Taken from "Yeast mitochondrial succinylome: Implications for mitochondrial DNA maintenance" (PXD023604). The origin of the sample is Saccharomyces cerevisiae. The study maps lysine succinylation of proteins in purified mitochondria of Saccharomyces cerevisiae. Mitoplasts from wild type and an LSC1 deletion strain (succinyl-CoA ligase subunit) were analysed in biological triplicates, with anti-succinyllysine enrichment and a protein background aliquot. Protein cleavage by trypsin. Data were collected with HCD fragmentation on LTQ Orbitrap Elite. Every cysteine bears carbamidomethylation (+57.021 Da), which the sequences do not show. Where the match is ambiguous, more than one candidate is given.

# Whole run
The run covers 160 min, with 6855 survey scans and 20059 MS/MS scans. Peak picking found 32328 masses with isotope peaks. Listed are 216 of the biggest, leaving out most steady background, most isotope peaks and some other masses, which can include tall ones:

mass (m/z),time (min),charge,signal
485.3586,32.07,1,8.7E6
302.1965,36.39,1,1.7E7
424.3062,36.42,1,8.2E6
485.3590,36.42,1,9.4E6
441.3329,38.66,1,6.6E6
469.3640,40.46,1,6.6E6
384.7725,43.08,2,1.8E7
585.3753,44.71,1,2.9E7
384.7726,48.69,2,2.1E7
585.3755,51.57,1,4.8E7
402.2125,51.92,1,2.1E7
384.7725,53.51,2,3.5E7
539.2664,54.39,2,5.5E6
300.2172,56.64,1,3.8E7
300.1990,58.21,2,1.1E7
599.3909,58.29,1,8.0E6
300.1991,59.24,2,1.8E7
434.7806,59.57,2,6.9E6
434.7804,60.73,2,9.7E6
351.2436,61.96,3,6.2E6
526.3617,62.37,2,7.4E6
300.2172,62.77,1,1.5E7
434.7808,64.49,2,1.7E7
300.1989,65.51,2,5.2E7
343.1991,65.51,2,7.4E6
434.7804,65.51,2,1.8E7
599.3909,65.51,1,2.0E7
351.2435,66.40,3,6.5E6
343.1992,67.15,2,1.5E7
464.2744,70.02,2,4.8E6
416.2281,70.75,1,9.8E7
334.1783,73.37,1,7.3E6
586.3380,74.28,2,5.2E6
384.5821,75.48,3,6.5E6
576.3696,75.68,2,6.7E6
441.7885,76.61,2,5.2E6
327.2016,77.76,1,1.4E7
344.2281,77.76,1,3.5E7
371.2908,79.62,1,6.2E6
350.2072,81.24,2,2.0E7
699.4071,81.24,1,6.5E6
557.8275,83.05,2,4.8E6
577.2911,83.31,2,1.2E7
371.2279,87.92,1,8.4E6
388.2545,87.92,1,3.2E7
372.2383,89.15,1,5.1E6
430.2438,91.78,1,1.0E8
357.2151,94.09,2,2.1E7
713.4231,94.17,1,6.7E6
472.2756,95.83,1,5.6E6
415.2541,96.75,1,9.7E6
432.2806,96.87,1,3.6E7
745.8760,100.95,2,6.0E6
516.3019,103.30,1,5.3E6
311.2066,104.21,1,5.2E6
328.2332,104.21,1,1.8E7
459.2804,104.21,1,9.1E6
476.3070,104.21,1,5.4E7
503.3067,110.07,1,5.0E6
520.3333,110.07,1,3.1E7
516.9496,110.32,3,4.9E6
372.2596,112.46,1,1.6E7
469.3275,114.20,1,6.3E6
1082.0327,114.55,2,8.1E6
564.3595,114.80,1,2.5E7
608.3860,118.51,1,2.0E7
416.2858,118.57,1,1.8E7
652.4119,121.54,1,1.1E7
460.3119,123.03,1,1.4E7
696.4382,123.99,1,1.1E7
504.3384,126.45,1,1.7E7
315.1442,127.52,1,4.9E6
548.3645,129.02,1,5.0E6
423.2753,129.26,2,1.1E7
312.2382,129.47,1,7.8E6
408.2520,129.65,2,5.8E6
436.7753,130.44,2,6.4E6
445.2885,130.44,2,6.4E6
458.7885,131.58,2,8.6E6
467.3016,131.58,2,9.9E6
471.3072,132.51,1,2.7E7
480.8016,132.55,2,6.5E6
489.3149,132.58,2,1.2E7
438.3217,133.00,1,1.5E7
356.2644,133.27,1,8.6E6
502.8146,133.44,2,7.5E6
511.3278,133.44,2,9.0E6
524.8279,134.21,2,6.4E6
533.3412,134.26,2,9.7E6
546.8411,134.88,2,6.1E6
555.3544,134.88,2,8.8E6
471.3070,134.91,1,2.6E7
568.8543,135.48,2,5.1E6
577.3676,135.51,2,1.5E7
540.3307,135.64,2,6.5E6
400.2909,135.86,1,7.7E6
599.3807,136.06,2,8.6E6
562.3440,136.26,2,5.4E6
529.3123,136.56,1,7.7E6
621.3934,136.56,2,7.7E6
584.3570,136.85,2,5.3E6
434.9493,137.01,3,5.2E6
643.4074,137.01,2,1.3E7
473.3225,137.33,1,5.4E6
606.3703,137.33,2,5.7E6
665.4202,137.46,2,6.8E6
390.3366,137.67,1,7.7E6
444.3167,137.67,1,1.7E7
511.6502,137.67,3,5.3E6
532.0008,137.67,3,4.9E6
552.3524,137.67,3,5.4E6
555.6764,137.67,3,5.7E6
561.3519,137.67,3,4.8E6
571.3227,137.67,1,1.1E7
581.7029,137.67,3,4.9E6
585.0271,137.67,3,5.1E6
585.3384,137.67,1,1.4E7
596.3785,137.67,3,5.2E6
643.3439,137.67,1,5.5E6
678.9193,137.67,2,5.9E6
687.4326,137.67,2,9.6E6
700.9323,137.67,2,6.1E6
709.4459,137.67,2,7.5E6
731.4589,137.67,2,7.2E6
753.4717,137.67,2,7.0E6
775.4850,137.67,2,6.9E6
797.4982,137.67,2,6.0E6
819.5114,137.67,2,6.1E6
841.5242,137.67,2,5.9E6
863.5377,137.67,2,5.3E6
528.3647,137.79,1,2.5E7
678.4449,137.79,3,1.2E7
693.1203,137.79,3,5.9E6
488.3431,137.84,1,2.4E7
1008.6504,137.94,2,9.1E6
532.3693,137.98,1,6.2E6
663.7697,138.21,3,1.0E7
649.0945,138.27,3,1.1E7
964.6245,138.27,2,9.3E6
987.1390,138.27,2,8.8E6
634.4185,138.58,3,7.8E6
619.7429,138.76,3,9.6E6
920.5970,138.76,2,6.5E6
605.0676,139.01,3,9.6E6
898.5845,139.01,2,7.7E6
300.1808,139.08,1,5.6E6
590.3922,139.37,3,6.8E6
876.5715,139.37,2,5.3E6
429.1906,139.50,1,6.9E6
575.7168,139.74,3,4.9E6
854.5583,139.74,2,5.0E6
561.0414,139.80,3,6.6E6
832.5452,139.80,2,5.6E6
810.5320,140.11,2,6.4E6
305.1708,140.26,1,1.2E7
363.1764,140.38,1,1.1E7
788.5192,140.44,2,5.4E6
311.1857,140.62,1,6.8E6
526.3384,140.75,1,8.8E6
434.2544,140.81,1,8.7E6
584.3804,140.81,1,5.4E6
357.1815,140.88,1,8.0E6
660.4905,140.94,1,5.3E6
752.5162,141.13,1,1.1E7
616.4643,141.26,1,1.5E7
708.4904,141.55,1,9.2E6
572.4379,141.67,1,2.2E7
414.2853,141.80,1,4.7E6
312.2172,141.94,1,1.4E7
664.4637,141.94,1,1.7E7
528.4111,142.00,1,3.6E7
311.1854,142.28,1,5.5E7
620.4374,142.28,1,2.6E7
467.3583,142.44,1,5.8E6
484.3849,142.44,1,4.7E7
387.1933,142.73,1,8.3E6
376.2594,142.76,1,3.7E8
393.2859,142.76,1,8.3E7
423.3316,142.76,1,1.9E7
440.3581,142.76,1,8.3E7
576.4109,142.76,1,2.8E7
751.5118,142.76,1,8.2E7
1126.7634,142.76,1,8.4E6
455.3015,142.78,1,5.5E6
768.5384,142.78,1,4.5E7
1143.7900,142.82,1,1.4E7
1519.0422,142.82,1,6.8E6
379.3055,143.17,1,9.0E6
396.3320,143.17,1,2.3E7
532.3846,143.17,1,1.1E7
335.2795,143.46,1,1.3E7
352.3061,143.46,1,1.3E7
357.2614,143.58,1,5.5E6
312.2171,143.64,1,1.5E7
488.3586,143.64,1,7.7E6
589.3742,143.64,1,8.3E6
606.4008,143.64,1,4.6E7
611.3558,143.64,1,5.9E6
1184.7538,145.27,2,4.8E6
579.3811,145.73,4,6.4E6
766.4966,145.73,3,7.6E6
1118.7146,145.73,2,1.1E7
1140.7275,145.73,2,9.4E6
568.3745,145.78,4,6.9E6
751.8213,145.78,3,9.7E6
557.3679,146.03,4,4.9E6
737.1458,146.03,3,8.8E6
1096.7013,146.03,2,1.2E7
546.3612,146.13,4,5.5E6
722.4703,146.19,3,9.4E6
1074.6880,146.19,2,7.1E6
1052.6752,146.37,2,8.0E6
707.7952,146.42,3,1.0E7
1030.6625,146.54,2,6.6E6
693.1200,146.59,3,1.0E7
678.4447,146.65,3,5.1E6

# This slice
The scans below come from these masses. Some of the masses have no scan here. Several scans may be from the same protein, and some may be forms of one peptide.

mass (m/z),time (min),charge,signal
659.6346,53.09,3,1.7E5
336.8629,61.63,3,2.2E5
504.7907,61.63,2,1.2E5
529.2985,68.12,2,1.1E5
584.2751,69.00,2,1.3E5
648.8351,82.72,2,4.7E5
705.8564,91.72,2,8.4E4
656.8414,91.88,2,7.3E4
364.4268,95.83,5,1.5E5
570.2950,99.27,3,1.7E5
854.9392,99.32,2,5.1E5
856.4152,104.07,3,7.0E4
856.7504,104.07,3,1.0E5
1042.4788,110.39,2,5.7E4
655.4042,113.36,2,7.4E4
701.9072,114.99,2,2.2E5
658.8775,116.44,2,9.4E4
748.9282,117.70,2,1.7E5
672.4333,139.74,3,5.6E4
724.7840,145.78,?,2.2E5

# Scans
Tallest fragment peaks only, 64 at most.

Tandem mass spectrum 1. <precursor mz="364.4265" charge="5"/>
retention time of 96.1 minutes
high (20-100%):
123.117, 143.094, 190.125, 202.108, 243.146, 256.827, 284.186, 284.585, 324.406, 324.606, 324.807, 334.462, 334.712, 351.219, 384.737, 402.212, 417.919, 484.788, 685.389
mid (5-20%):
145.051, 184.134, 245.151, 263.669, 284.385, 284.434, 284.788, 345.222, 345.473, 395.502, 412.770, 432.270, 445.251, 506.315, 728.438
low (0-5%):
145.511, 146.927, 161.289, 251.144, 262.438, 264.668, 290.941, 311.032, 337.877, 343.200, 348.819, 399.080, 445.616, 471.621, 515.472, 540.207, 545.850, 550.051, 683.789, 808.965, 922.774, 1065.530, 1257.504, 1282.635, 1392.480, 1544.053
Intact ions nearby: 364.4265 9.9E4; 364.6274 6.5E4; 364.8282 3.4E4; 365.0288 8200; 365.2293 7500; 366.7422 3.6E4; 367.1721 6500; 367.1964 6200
Fragment matches: none
Plausible peptides: no peptide assigned

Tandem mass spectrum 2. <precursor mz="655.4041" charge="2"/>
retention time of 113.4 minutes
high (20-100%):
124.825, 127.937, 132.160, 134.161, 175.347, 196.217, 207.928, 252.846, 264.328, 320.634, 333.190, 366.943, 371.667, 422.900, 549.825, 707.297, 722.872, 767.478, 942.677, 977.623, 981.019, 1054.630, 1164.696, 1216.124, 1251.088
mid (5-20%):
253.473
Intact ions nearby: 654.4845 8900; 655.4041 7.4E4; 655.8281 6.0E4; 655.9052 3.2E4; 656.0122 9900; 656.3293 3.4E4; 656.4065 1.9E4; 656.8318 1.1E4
Fragment matches:
y(2): 333.19
y(9): 1054.63
b(7): 767.48
b(9): 977.62
Plausible peptides:
- VRPSLLTPLWK, tentative

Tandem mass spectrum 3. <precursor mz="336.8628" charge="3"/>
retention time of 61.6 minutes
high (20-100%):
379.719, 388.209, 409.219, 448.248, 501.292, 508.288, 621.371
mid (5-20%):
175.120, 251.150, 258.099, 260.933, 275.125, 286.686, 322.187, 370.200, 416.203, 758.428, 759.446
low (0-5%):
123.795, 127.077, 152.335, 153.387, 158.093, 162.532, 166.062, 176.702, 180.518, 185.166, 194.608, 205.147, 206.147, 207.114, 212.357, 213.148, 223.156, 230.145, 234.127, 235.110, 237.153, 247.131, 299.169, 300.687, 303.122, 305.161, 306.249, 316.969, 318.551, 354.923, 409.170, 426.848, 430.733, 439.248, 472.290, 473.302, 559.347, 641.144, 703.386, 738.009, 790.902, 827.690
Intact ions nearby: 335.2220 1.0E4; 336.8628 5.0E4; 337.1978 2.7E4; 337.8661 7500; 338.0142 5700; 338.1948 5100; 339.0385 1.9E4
Fragment matches:
y(1): 175.12
y(2): 322.19
y(3): 409.22
y(4): 508.29
y(5): 621.37
y(6): 758.43
y(6)(2+): 379.72
y(7)(2+): 448.25
y(7)(3+): 299.17
b(2): 251.15
b(3): 388.21
b(3)(2+): 194.61
b(4): 501.29
b(5)(2+): 300.69
y(1)-NH3: 158.09
y(2)-NH3: 305.16
y(7)-H2O(2+): 439.25
b(3)-H2O: 370.20
a(2): 223.16
a(4): 473.30
internal-HH-CO: 247.13
internal-HH: 275.13
Plausible peptides:
- IHHLVSFR, firm

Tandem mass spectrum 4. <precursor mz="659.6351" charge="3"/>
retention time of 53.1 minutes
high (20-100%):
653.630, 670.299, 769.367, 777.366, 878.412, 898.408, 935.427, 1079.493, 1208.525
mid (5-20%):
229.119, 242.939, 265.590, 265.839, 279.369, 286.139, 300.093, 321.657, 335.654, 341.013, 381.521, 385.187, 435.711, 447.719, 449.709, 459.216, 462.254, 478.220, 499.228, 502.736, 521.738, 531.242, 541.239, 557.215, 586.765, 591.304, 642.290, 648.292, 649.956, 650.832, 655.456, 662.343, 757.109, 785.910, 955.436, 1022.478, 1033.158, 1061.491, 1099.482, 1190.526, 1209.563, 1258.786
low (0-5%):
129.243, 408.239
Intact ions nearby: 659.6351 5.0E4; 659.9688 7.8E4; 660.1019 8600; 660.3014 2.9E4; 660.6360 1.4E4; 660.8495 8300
Fragment matches:
y(3): 462.25
y(4): 591.30
y(5): 662.34
y(6): 777.37
y(7): 878.41
y(8): 935.43
y(9): 1022.48
y(10): 1079.49
y(11): 1208.53
b(6): 557.22
b(7): 670.30
b(7)(2+): 335.65
b(8): 769.37
b(8)(2+): 385.19
b(9): 898.41
b(9)(2+): 449.71
b(10): 955.44
b(10)(2+): 478.22
b(11)(2+): 521.74
b(12): 1099.48
y(8)-H2O(2+): 459.22
y(9)-H2O(2+): 502.74
y(10)-H2O: 1061.49
y(10)-H2O(2+): 531.24
y(11)-H2O: 1190.53
b(12)-H2O(2+): 541.24
precursor-H2O(3+): 653.63
internal-VE: 229.12
internal-VEG: 286.14
Plausible peptides:
- M(+15.99)GHSGAIVEGSGTDAESK(+100.02)K, good

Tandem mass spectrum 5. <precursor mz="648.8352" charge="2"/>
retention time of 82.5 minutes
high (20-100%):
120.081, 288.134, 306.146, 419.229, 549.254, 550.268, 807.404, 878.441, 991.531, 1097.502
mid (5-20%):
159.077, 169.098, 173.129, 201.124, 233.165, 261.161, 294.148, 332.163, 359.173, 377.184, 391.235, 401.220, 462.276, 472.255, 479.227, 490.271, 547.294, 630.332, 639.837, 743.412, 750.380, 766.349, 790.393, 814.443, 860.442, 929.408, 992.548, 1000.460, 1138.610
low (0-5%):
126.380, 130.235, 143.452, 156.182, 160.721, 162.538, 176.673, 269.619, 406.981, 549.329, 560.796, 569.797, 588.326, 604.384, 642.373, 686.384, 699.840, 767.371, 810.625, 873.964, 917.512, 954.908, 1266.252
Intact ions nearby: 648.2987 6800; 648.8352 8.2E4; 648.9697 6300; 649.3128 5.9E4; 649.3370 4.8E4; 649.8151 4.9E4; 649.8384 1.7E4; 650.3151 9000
Fragment matches:
y(2): 294.15
y(4): 479.23
y(5): 550.27
y(7): 750.38
y(8): 807.40
y(9): 878.44
y(10): 991.53
y(11): 1138.61
y(11)(2+): 569.80
b(2): 159.08
b(3): 306.15
b(4): 419.23
b(5): 490.27
b(6): 547.29
y(7)-CH4SO: 686.38
y(8)-CH4SO: 743.41
y(9)-CH4SO: 814.44
y(9)-H2O: 860.44
y(11)-H2O(2+): 560.80
b(3)-H2O: 288.13
b(4)-H2O: 401.22
b(5)-H2O: 472.26
b(7)-H2O: 630.33
a(4): 391.24
precursor-H2O(2+): 639.84
internal-TV-CO: 173.13
internal-TV: 201.12
internal-FI-CO: 233.17
internal-FI: 261.16
Imm-F: 120.08
Plausible peptides:
- ASFIAGTVAGQM(+15.99)K, firm

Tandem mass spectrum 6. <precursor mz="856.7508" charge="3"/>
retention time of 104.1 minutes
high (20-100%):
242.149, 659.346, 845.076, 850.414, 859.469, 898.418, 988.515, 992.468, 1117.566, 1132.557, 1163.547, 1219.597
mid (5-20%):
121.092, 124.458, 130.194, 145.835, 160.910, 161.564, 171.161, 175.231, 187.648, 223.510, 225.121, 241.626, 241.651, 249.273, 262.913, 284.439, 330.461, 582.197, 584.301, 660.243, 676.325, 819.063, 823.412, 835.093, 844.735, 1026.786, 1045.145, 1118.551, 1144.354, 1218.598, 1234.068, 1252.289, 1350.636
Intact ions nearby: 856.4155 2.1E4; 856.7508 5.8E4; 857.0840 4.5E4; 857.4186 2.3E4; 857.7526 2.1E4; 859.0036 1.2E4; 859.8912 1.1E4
Fragment matches:
y(5): 659.35
y(7): 859.47
y(8): 988.52
y(9): 1117.57
y(10): 1218.60
y(16)(2+): 992.47
y(18)(2+): 1163.55
b(2): 242.15
b(4): 584.30
b(14)(2+): 898.42
b(2)-NH3: 225.12
precursor-H2O(3+): 850.41
y(10) 13C: 1219.60
Plausible peptides:
- IQNK(+100.02)M(+15.99)VDEKFTEESINEQIR selected as M+1, tentative

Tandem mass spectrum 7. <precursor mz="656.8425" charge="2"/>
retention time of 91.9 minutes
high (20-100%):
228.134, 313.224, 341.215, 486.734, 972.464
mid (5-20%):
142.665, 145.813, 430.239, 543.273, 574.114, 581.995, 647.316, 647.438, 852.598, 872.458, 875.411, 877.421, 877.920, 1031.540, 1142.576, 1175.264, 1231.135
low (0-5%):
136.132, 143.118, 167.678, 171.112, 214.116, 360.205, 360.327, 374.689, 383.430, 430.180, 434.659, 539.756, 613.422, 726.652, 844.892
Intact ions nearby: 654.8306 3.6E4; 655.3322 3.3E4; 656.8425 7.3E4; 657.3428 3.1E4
Fragment matches:
y(7): 875.41
y(8): 972.46
y(8)(2+): 486.73
y(9)(2+): 543.27
y(10): 1142.58
b(2): 171.11
b(3): 228.13
b(4): 341.22
a(2): 143.12
a(4): 313.22
internal-NV: 214.12
Plausible peptides:
- VAGLPNVDDK(+100.02)GK, fair
- VAGLPNVDDKGK(+100.02), speculative
Localization is not certain.

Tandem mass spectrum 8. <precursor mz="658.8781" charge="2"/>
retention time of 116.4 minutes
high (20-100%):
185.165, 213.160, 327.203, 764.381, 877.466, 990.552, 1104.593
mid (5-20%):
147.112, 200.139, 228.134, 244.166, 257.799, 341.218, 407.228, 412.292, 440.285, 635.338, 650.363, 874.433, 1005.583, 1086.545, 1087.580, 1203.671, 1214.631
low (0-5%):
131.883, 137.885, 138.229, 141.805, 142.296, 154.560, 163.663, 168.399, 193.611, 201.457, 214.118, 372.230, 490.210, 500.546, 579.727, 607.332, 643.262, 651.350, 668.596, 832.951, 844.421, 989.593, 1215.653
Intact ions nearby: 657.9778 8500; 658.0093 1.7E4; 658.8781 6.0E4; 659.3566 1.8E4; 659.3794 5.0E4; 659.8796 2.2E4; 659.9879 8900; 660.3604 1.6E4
Fragment matches:
y(1): 147.11
y(2): 244.17
y(3): 407.23
y(4): 635.34
y(5): 764.38
y(6): 877.47
y(7): 990.55
y(8): 1104.59
y(9): 1203.67
b(2): 213.16
b(3): 327.20
b(4): 440.29
a(2): 185.17
a(4): 412.29
precursor-NH3(2+): 650.36
internal-NL-CO: 200.14
internal-VN: 214.12
internal-NL: 228.13
internal-NLL: 341.22
Plausible peptides:
- LVNLLEK(+100.02)YPK, firm

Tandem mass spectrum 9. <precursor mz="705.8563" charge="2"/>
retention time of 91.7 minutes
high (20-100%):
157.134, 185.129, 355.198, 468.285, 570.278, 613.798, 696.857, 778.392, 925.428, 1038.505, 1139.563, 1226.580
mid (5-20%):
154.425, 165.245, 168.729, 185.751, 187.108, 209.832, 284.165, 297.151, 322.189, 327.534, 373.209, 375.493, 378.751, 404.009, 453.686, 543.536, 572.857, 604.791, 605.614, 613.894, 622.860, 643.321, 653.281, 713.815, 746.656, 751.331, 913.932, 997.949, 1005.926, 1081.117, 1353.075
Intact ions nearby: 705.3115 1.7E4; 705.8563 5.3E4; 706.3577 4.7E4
Fragment matches:
y(2): 322.19
y(5): 778.39
y(6): 925.43
y(7): 1038.51
y(8): 1139.56
y(8)(2+): 570.28
y(9): 1226.58
y(9)(2+): 613.80
b(2): 185.13
b(4): 373.21
y(9)-H2O(2+): 604.79
b(4)-H2O: 355.20
b(5)-H2O: 468.29
a(2): 157.13
precursor-H2O(2+): 696.86
Plausible peptides:
- ALSTIM(+15.99)NNK(+100.02)FR, firm

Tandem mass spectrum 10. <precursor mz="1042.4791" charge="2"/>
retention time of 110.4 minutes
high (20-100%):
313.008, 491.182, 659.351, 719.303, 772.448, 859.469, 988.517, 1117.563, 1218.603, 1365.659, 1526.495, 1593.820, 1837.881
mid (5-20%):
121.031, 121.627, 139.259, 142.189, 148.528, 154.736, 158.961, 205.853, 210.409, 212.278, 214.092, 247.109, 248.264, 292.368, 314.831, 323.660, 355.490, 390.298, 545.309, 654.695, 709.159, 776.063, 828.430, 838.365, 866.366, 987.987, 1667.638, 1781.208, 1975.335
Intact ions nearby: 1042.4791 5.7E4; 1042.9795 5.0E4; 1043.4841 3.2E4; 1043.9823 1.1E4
Fragment matches:
y(4): 545.31
y(5): 659.35
y(6): 772.45
y(7): 859.47
y(8): 988.52
y(9): 1117.56
y(10): 1218.60
y(11): 1365.66
y(14): 1837.88
b(2): 247.11
b(4): 491.18
b(5): 719.30
b(6): 866.37
Plausible peptides:
- M(+15.99)VDEK(+100.02)FTEESINEQIR, firm

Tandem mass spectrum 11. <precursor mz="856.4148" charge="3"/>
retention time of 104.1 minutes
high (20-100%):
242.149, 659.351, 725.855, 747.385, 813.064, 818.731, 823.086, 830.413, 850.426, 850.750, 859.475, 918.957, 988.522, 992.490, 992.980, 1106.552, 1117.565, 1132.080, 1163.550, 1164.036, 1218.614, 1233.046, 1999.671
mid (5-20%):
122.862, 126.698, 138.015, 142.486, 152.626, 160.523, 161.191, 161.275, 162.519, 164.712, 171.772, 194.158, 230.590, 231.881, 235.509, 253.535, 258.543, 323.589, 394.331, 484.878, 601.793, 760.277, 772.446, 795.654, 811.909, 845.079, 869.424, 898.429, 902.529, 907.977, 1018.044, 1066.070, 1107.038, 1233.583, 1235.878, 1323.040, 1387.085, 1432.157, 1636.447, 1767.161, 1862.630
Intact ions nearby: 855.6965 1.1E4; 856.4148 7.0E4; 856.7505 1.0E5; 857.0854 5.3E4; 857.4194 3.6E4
Relative to scan 10, the neutral mass is about 483.28 Da heavier. Shared peaks include that scan's y(5), y(6), y(7), y(8), y(9) and y(10).
Fragment matches:
y(5): 659.35
y(6): 772.45
y(7): 859.48
y(8): 988.52
y(9): 1117.57
y(10): 1218.61
y(12)(2+): 747.39
y(13)(2+): 811.91
y(14)(2+): 869.42
y(15)(2+): 918.96
y(16)(2+): 992.49
y(17)(2+): 1106.55
y(18)(2+): 1163.55
y(19)(3+): 818.73
b(2): 242.15
b(6): 830.41
b(9)(2+): 601.79
b(11)(2+): 725.86
b(14)(2+): 898.43
precursor-H2O(3+): 850.43
precursor-NH3(3+): 850.75
Plausible peptides:
- IQNK(+100.02)M(+15.99)VDEKFTEESINEQIR, firm

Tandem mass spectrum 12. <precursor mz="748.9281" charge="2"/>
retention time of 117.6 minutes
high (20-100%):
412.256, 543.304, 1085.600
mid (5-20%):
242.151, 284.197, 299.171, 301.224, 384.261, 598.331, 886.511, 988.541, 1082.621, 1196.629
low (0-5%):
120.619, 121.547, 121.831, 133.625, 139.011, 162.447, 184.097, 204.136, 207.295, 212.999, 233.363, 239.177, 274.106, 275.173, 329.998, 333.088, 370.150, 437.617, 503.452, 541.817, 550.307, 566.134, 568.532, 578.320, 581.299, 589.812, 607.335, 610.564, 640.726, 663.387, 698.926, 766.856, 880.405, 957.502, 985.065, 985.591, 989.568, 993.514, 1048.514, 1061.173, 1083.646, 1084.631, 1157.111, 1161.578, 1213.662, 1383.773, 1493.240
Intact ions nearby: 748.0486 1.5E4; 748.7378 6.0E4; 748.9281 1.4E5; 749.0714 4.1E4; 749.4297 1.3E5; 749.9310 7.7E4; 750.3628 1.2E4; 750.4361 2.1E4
Fragment matches:
y(2): 204.14
y(3): 275.17
y(5): 550.31
y(6): 663.39
y(8): 988.54
y(9): 1085.60
y(9)(2+): 543.30
y(10): 1213.66
y(10)(2+): 607.34
y(12): 1383.77
b(3): 284.20
b(4): 412.26
y(10)-NH3: 1196.63
a(4): 384.26
internal-IQ: 242.15
internal-GIQ: 299.17
Plausible peptides:
- IGIQPPK(+100.02)IFQAGK, firm

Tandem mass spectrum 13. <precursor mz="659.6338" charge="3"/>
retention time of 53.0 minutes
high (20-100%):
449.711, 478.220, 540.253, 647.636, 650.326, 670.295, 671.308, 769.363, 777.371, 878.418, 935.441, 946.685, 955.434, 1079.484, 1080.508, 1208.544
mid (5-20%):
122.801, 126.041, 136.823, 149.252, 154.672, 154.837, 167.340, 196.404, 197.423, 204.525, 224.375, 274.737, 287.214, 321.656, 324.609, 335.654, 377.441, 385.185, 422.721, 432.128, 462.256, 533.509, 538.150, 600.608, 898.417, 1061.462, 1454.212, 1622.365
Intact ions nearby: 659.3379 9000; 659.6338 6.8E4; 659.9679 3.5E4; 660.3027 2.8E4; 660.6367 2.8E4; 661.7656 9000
Same precursor as scan 4 and at about the same time. Recurring here: scan 4's b(10), b(10)(2+), y(3), y(6), y(7), y(8), y(10) and y(11).
Fragment matches:
y(3): 462.26
y(6): 777.37
y(7): 878.42
y(8): 935.44
y(10): 1079.48
y(10)(2+): 540.25
y(11): 1208.54
b(7): 670.30
b(7)(2+): 335.65
b(8): 769.36
b(8)(2+): 385.19
b(9): 898.42
b(9)(2+): 449.71
b(10): 955.43
b(10)(2+): 478.22
y(10)-H2O: 1061.46
Plausible peptides:
- M(+15.99)GHSGAIVEGSGTDAESK(+100.02)K, fair
- M(+15.99)GHSGAIVEGSGTDAESKK(+100.02), speculative
Localization is not certain.

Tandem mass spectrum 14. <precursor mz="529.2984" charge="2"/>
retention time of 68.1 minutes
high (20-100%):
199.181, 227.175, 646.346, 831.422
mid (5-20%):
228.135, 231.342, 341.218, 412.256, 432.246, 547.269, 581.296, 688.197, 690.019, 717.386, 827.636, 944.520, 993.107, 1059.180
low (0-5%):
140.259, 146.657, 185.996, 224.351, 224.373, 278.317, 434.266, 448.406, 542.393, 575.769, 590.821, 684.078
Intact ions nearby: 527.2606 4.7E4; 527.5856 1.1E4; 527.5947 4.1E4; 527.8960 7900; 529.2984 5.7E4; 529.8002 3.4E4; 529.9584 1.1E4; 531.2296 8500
Fragment matches:
y(3): 432.25
y(4): 547.27
y(5): 646.35
y(6): 717.39
y(7): 831.42
y(8): 944.52
b(2): 227.18
b(3): 341.22
b(4): 412.26
a(2): 199.18
internal-IN: 228.14
Plausible peptides:
- LINAVDGK(+100.02)K, good
- LINAVDGKK(+100.02), speculative
Localization is not certain.

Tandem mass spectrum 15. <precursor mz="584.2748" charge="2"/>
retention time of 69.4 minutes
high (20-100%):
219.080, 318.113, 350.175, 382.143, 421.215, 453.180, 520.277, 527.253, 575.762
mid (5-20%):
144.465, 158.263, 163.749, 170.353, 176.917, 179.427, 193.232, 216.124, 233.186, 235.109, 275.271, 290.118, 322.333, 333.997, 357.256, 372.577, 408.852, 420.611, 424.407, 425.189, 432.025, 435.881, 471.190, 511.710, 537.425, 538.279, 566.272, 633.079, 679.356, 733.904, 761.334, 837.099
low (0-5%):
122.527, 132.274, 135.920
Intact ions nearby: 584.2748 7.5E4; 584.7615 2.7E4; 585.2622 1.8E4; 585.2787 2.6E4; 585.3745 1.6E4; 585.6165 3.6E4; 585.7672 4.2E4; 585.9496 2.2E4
Fragment matches: none
Plausible peptides: unassigned

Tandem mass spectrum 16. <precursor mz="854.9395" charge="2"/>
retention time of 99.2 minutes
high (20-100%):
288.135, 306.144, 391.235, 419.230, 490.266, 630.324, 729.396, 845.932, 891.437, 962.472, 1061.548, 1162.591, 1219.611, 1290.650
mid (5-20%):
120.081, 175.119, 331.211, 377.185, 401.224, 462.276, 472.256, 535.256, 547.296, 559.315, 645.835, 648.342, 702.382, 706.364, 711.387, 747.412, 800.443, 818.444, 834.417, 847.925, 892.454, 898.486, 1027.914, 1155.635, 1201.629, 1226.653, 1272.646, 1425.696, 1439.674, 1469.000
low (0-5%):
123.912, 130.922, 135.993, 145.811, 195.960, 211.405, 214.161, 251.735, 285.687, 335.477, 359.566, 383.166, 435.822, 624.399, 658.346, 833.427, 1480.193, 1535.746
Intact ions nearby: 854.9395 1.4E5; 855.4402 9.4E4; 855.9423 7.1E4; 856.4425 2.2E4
Against scan 5, this peptide measures about 412.21 Da heavier. Recurring here: scan 5's b(3), b(4), b(5) and b(6). Shifted by that mass: that scan's y(2) to 706.36 (y(5) here), y(4) to 891.44 (y(7) here), y(5) to 962.47 (y(8) here), y(7) to 1162.59 (y(10) here), y(8) to 1219.61 (y(11) here).
Fragment matches:
y(1): 175.12
y(3): 331.21
y(4): 559.32
y(5): 706.36
y(6): 834.42
y(7): 891.44
y(8): 962.47
y(9): 1061.55
y(10): 1162.59
y(11): 1219.61
y(12): 1290.65
y(12)(2+): 645.84
y(13)(2+): 702.38
b(3): 306.14
b(4): 419.23
b(5): 490.27
b(6): 547.30
b(7): 648.34
b(8): 747.41
b(9): 818.44
y(12)-CH4SO: 1226.65
y(12)-H2O: 1272.65
b(3)-H2O: 288.14
b(4)-H2O: 401.22
b(5)-H2O: 472.26
b(7)-H2O: 630.32
b(8)-H2O: 729.40
b(9)-H2O: 800.44
a(4): 391.24
a(5): 462.28
precursor-H2O(2+): 845.93
Imm-F: 120.08
Plausible peptides:
- ASFIAGTVAGQM(+15.99)K(+100.02)GVR, good

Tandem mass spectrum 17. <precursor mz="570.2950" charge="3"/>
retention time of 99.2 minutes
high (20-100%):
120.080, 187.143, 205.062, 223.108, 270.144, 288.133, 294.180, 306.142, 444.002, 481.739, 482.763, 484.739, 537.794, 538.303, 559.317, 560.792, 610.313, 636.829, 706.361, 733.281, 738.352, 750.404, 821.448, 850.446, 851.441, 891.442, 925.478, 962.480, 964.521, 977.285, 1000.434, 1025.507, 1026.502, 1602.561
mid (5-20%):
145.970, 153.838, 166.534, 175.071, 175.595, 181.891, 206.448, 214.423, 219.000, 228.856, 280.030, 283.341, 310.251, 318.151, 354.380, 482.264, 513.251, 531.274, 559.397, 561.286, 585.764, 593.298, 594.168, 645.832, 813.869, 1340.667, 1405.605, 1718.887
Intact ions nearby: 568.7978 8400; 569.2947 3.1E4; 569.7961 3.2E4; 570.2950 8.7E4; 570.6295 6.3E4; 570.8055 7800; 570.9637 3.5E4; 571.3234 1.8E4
Same neutral mass as scan 16, at another charge and at about the same time. Recurring here: that scan's y(5), y(7), y(8) and y(12)(2+).
Fragment matches:
y(5): 706.36
y(7): 891.44
y(8): 962.48
y(8)(2+): 481.74
y(9)(2+): 531.27
y(11)(2+): 610.31
y(12)(2+): 645.83
y(12)-H2O(2+): 636.83
b(3)-H2O: 288.13
Imm-F: 120.08
Plausible peptides:
- ASFIAGTVAGQM(+15.99)K(+100.02)GVR, good

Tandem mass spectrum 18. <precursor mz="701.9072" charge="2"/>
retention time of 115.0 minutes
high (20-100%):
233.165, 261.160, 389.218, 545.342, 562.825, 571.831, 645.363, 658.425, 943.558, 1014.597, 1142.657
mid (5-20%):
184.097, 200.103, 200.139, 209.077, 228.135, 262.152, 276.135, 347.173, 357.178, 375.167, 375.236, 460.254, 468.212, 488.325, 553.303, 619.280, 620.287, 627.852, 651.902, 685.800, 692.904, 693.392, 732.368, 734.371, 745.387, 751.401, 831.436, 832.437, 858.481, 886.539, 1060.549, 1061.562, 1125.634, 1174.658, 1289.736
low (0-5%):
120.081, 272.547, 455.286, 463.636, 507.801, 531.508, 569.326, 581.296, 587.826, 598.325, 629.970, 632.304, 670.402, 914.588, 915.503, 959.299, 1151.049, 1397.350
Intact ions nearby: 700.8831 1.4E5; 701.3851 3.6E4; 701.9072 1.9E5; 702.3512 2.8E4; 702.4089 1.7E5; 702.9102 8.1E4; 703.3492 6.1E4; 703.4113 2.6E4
Fragment matches:
y(2): 262.15
y(3): 375.24
y(4): 488.33
y(5): 545.34
y(6): 658.43
y(7): 886.54
y(8): 943.56
y(9): 1014.60
y(9)(2+): 507.80
y(10): 1142.66
y(10)(2+): 571.83
y(11): 1289.74
y(11)(2+): 645.36
b(2): 261.16
b(3): 389.22
b(4): 460.25
b(6): 745.39
b(7): 858.48
b(8): 915.50
y(10)-NH3: 1125.63
b(10)-NH3(2+): 562.83
a(2): 233.17
precursor-H2O(2+): 692.90
precursor-NH3(2+): 693.39
internal-QA: 200.10
internal-FQ: 276.14
internal-FQA: 347.17
internal-AGK(+100.02): 357.18
Imm-F: 120.08
Plausible peptides:
- IFQAGK(+100.02)IGIISR, firm

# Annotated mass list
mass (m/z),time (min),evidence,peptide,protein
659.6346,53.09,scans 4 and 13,M(+15.99)GHSGAIVEGSGTDAESK(+100.02)K,LSC1
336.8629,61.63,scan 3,IHHLVSFR,CBP6
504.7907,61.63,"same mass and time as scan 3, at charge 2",IHHLVSFR,CBP6
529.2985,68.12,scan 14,LINAVDGK(+100.02)K (site uncertain),CBP6
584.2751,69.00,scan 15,unknown,-
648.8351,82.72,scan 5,ASFIAGTVAGQM(+15.99)K,LSC1
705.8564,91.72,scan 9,ALSTIM(+15.99)NNK(+100.02)FR,CBP6
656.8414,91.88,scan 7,VAGLPNVDDK(+100.02)GK (site uncertain),CBP6
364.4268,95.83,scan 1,unknown,-
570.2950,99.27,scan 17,ASFIAGTVAGQM(+15.99)K(+100.02)GVR,LSC1
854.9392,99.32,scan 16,ASFIAGTVAGQM(+15.99)K(+100.02)GVR,LSC1
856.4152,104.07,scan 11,IQNK(+100.02)M(+15.99)VDEKFTEESINEQIR,CBP6
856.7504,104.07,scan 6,IQNK(+100.02)M(+15.99)VDEKFTEESINEQIR selected as M+1 (only a guess),"CBP6, if the peptide is right"
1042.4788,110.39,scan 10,M(+15.99)VDEK(+100.02)FTEESINEQIR,CBP6
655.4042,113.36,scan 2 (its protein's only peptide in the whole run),VRPSLLTPLWK (uncertain),"CAT5, if the peptide is right (rests on one peptide)"
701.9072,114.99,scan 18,IFQAGK(+100.02)IGIISR,LSC1
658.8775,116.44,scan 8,LVNLLEK(+100.02)YPK,CBP6
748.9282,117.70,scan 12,IGIQPPK(+100.02)IFQAGK,LSC1
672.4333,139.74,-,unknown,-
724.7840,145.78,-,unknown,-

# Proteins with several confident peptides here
- Scans 3, 7, 8, 9, 10, 11 and 14: 7 peptides of Cytochrome B pre-mRNA-processing protein 6 (CBP6, P07253). These scans cover residues 14-23, 26-33, 43-54, 87-117 and 139-147 of its 162 residues. Scan 6 may belong here too.
- Scans 4, 5, 12, 13, 16, 17 and 18: 5 peptides of Succinate--CoA ligase [ADP-forming] subunit alpha, mitochondrial (LSC1, P53598). These scans cover residues 165-183 and 266-300 of its 329 residues.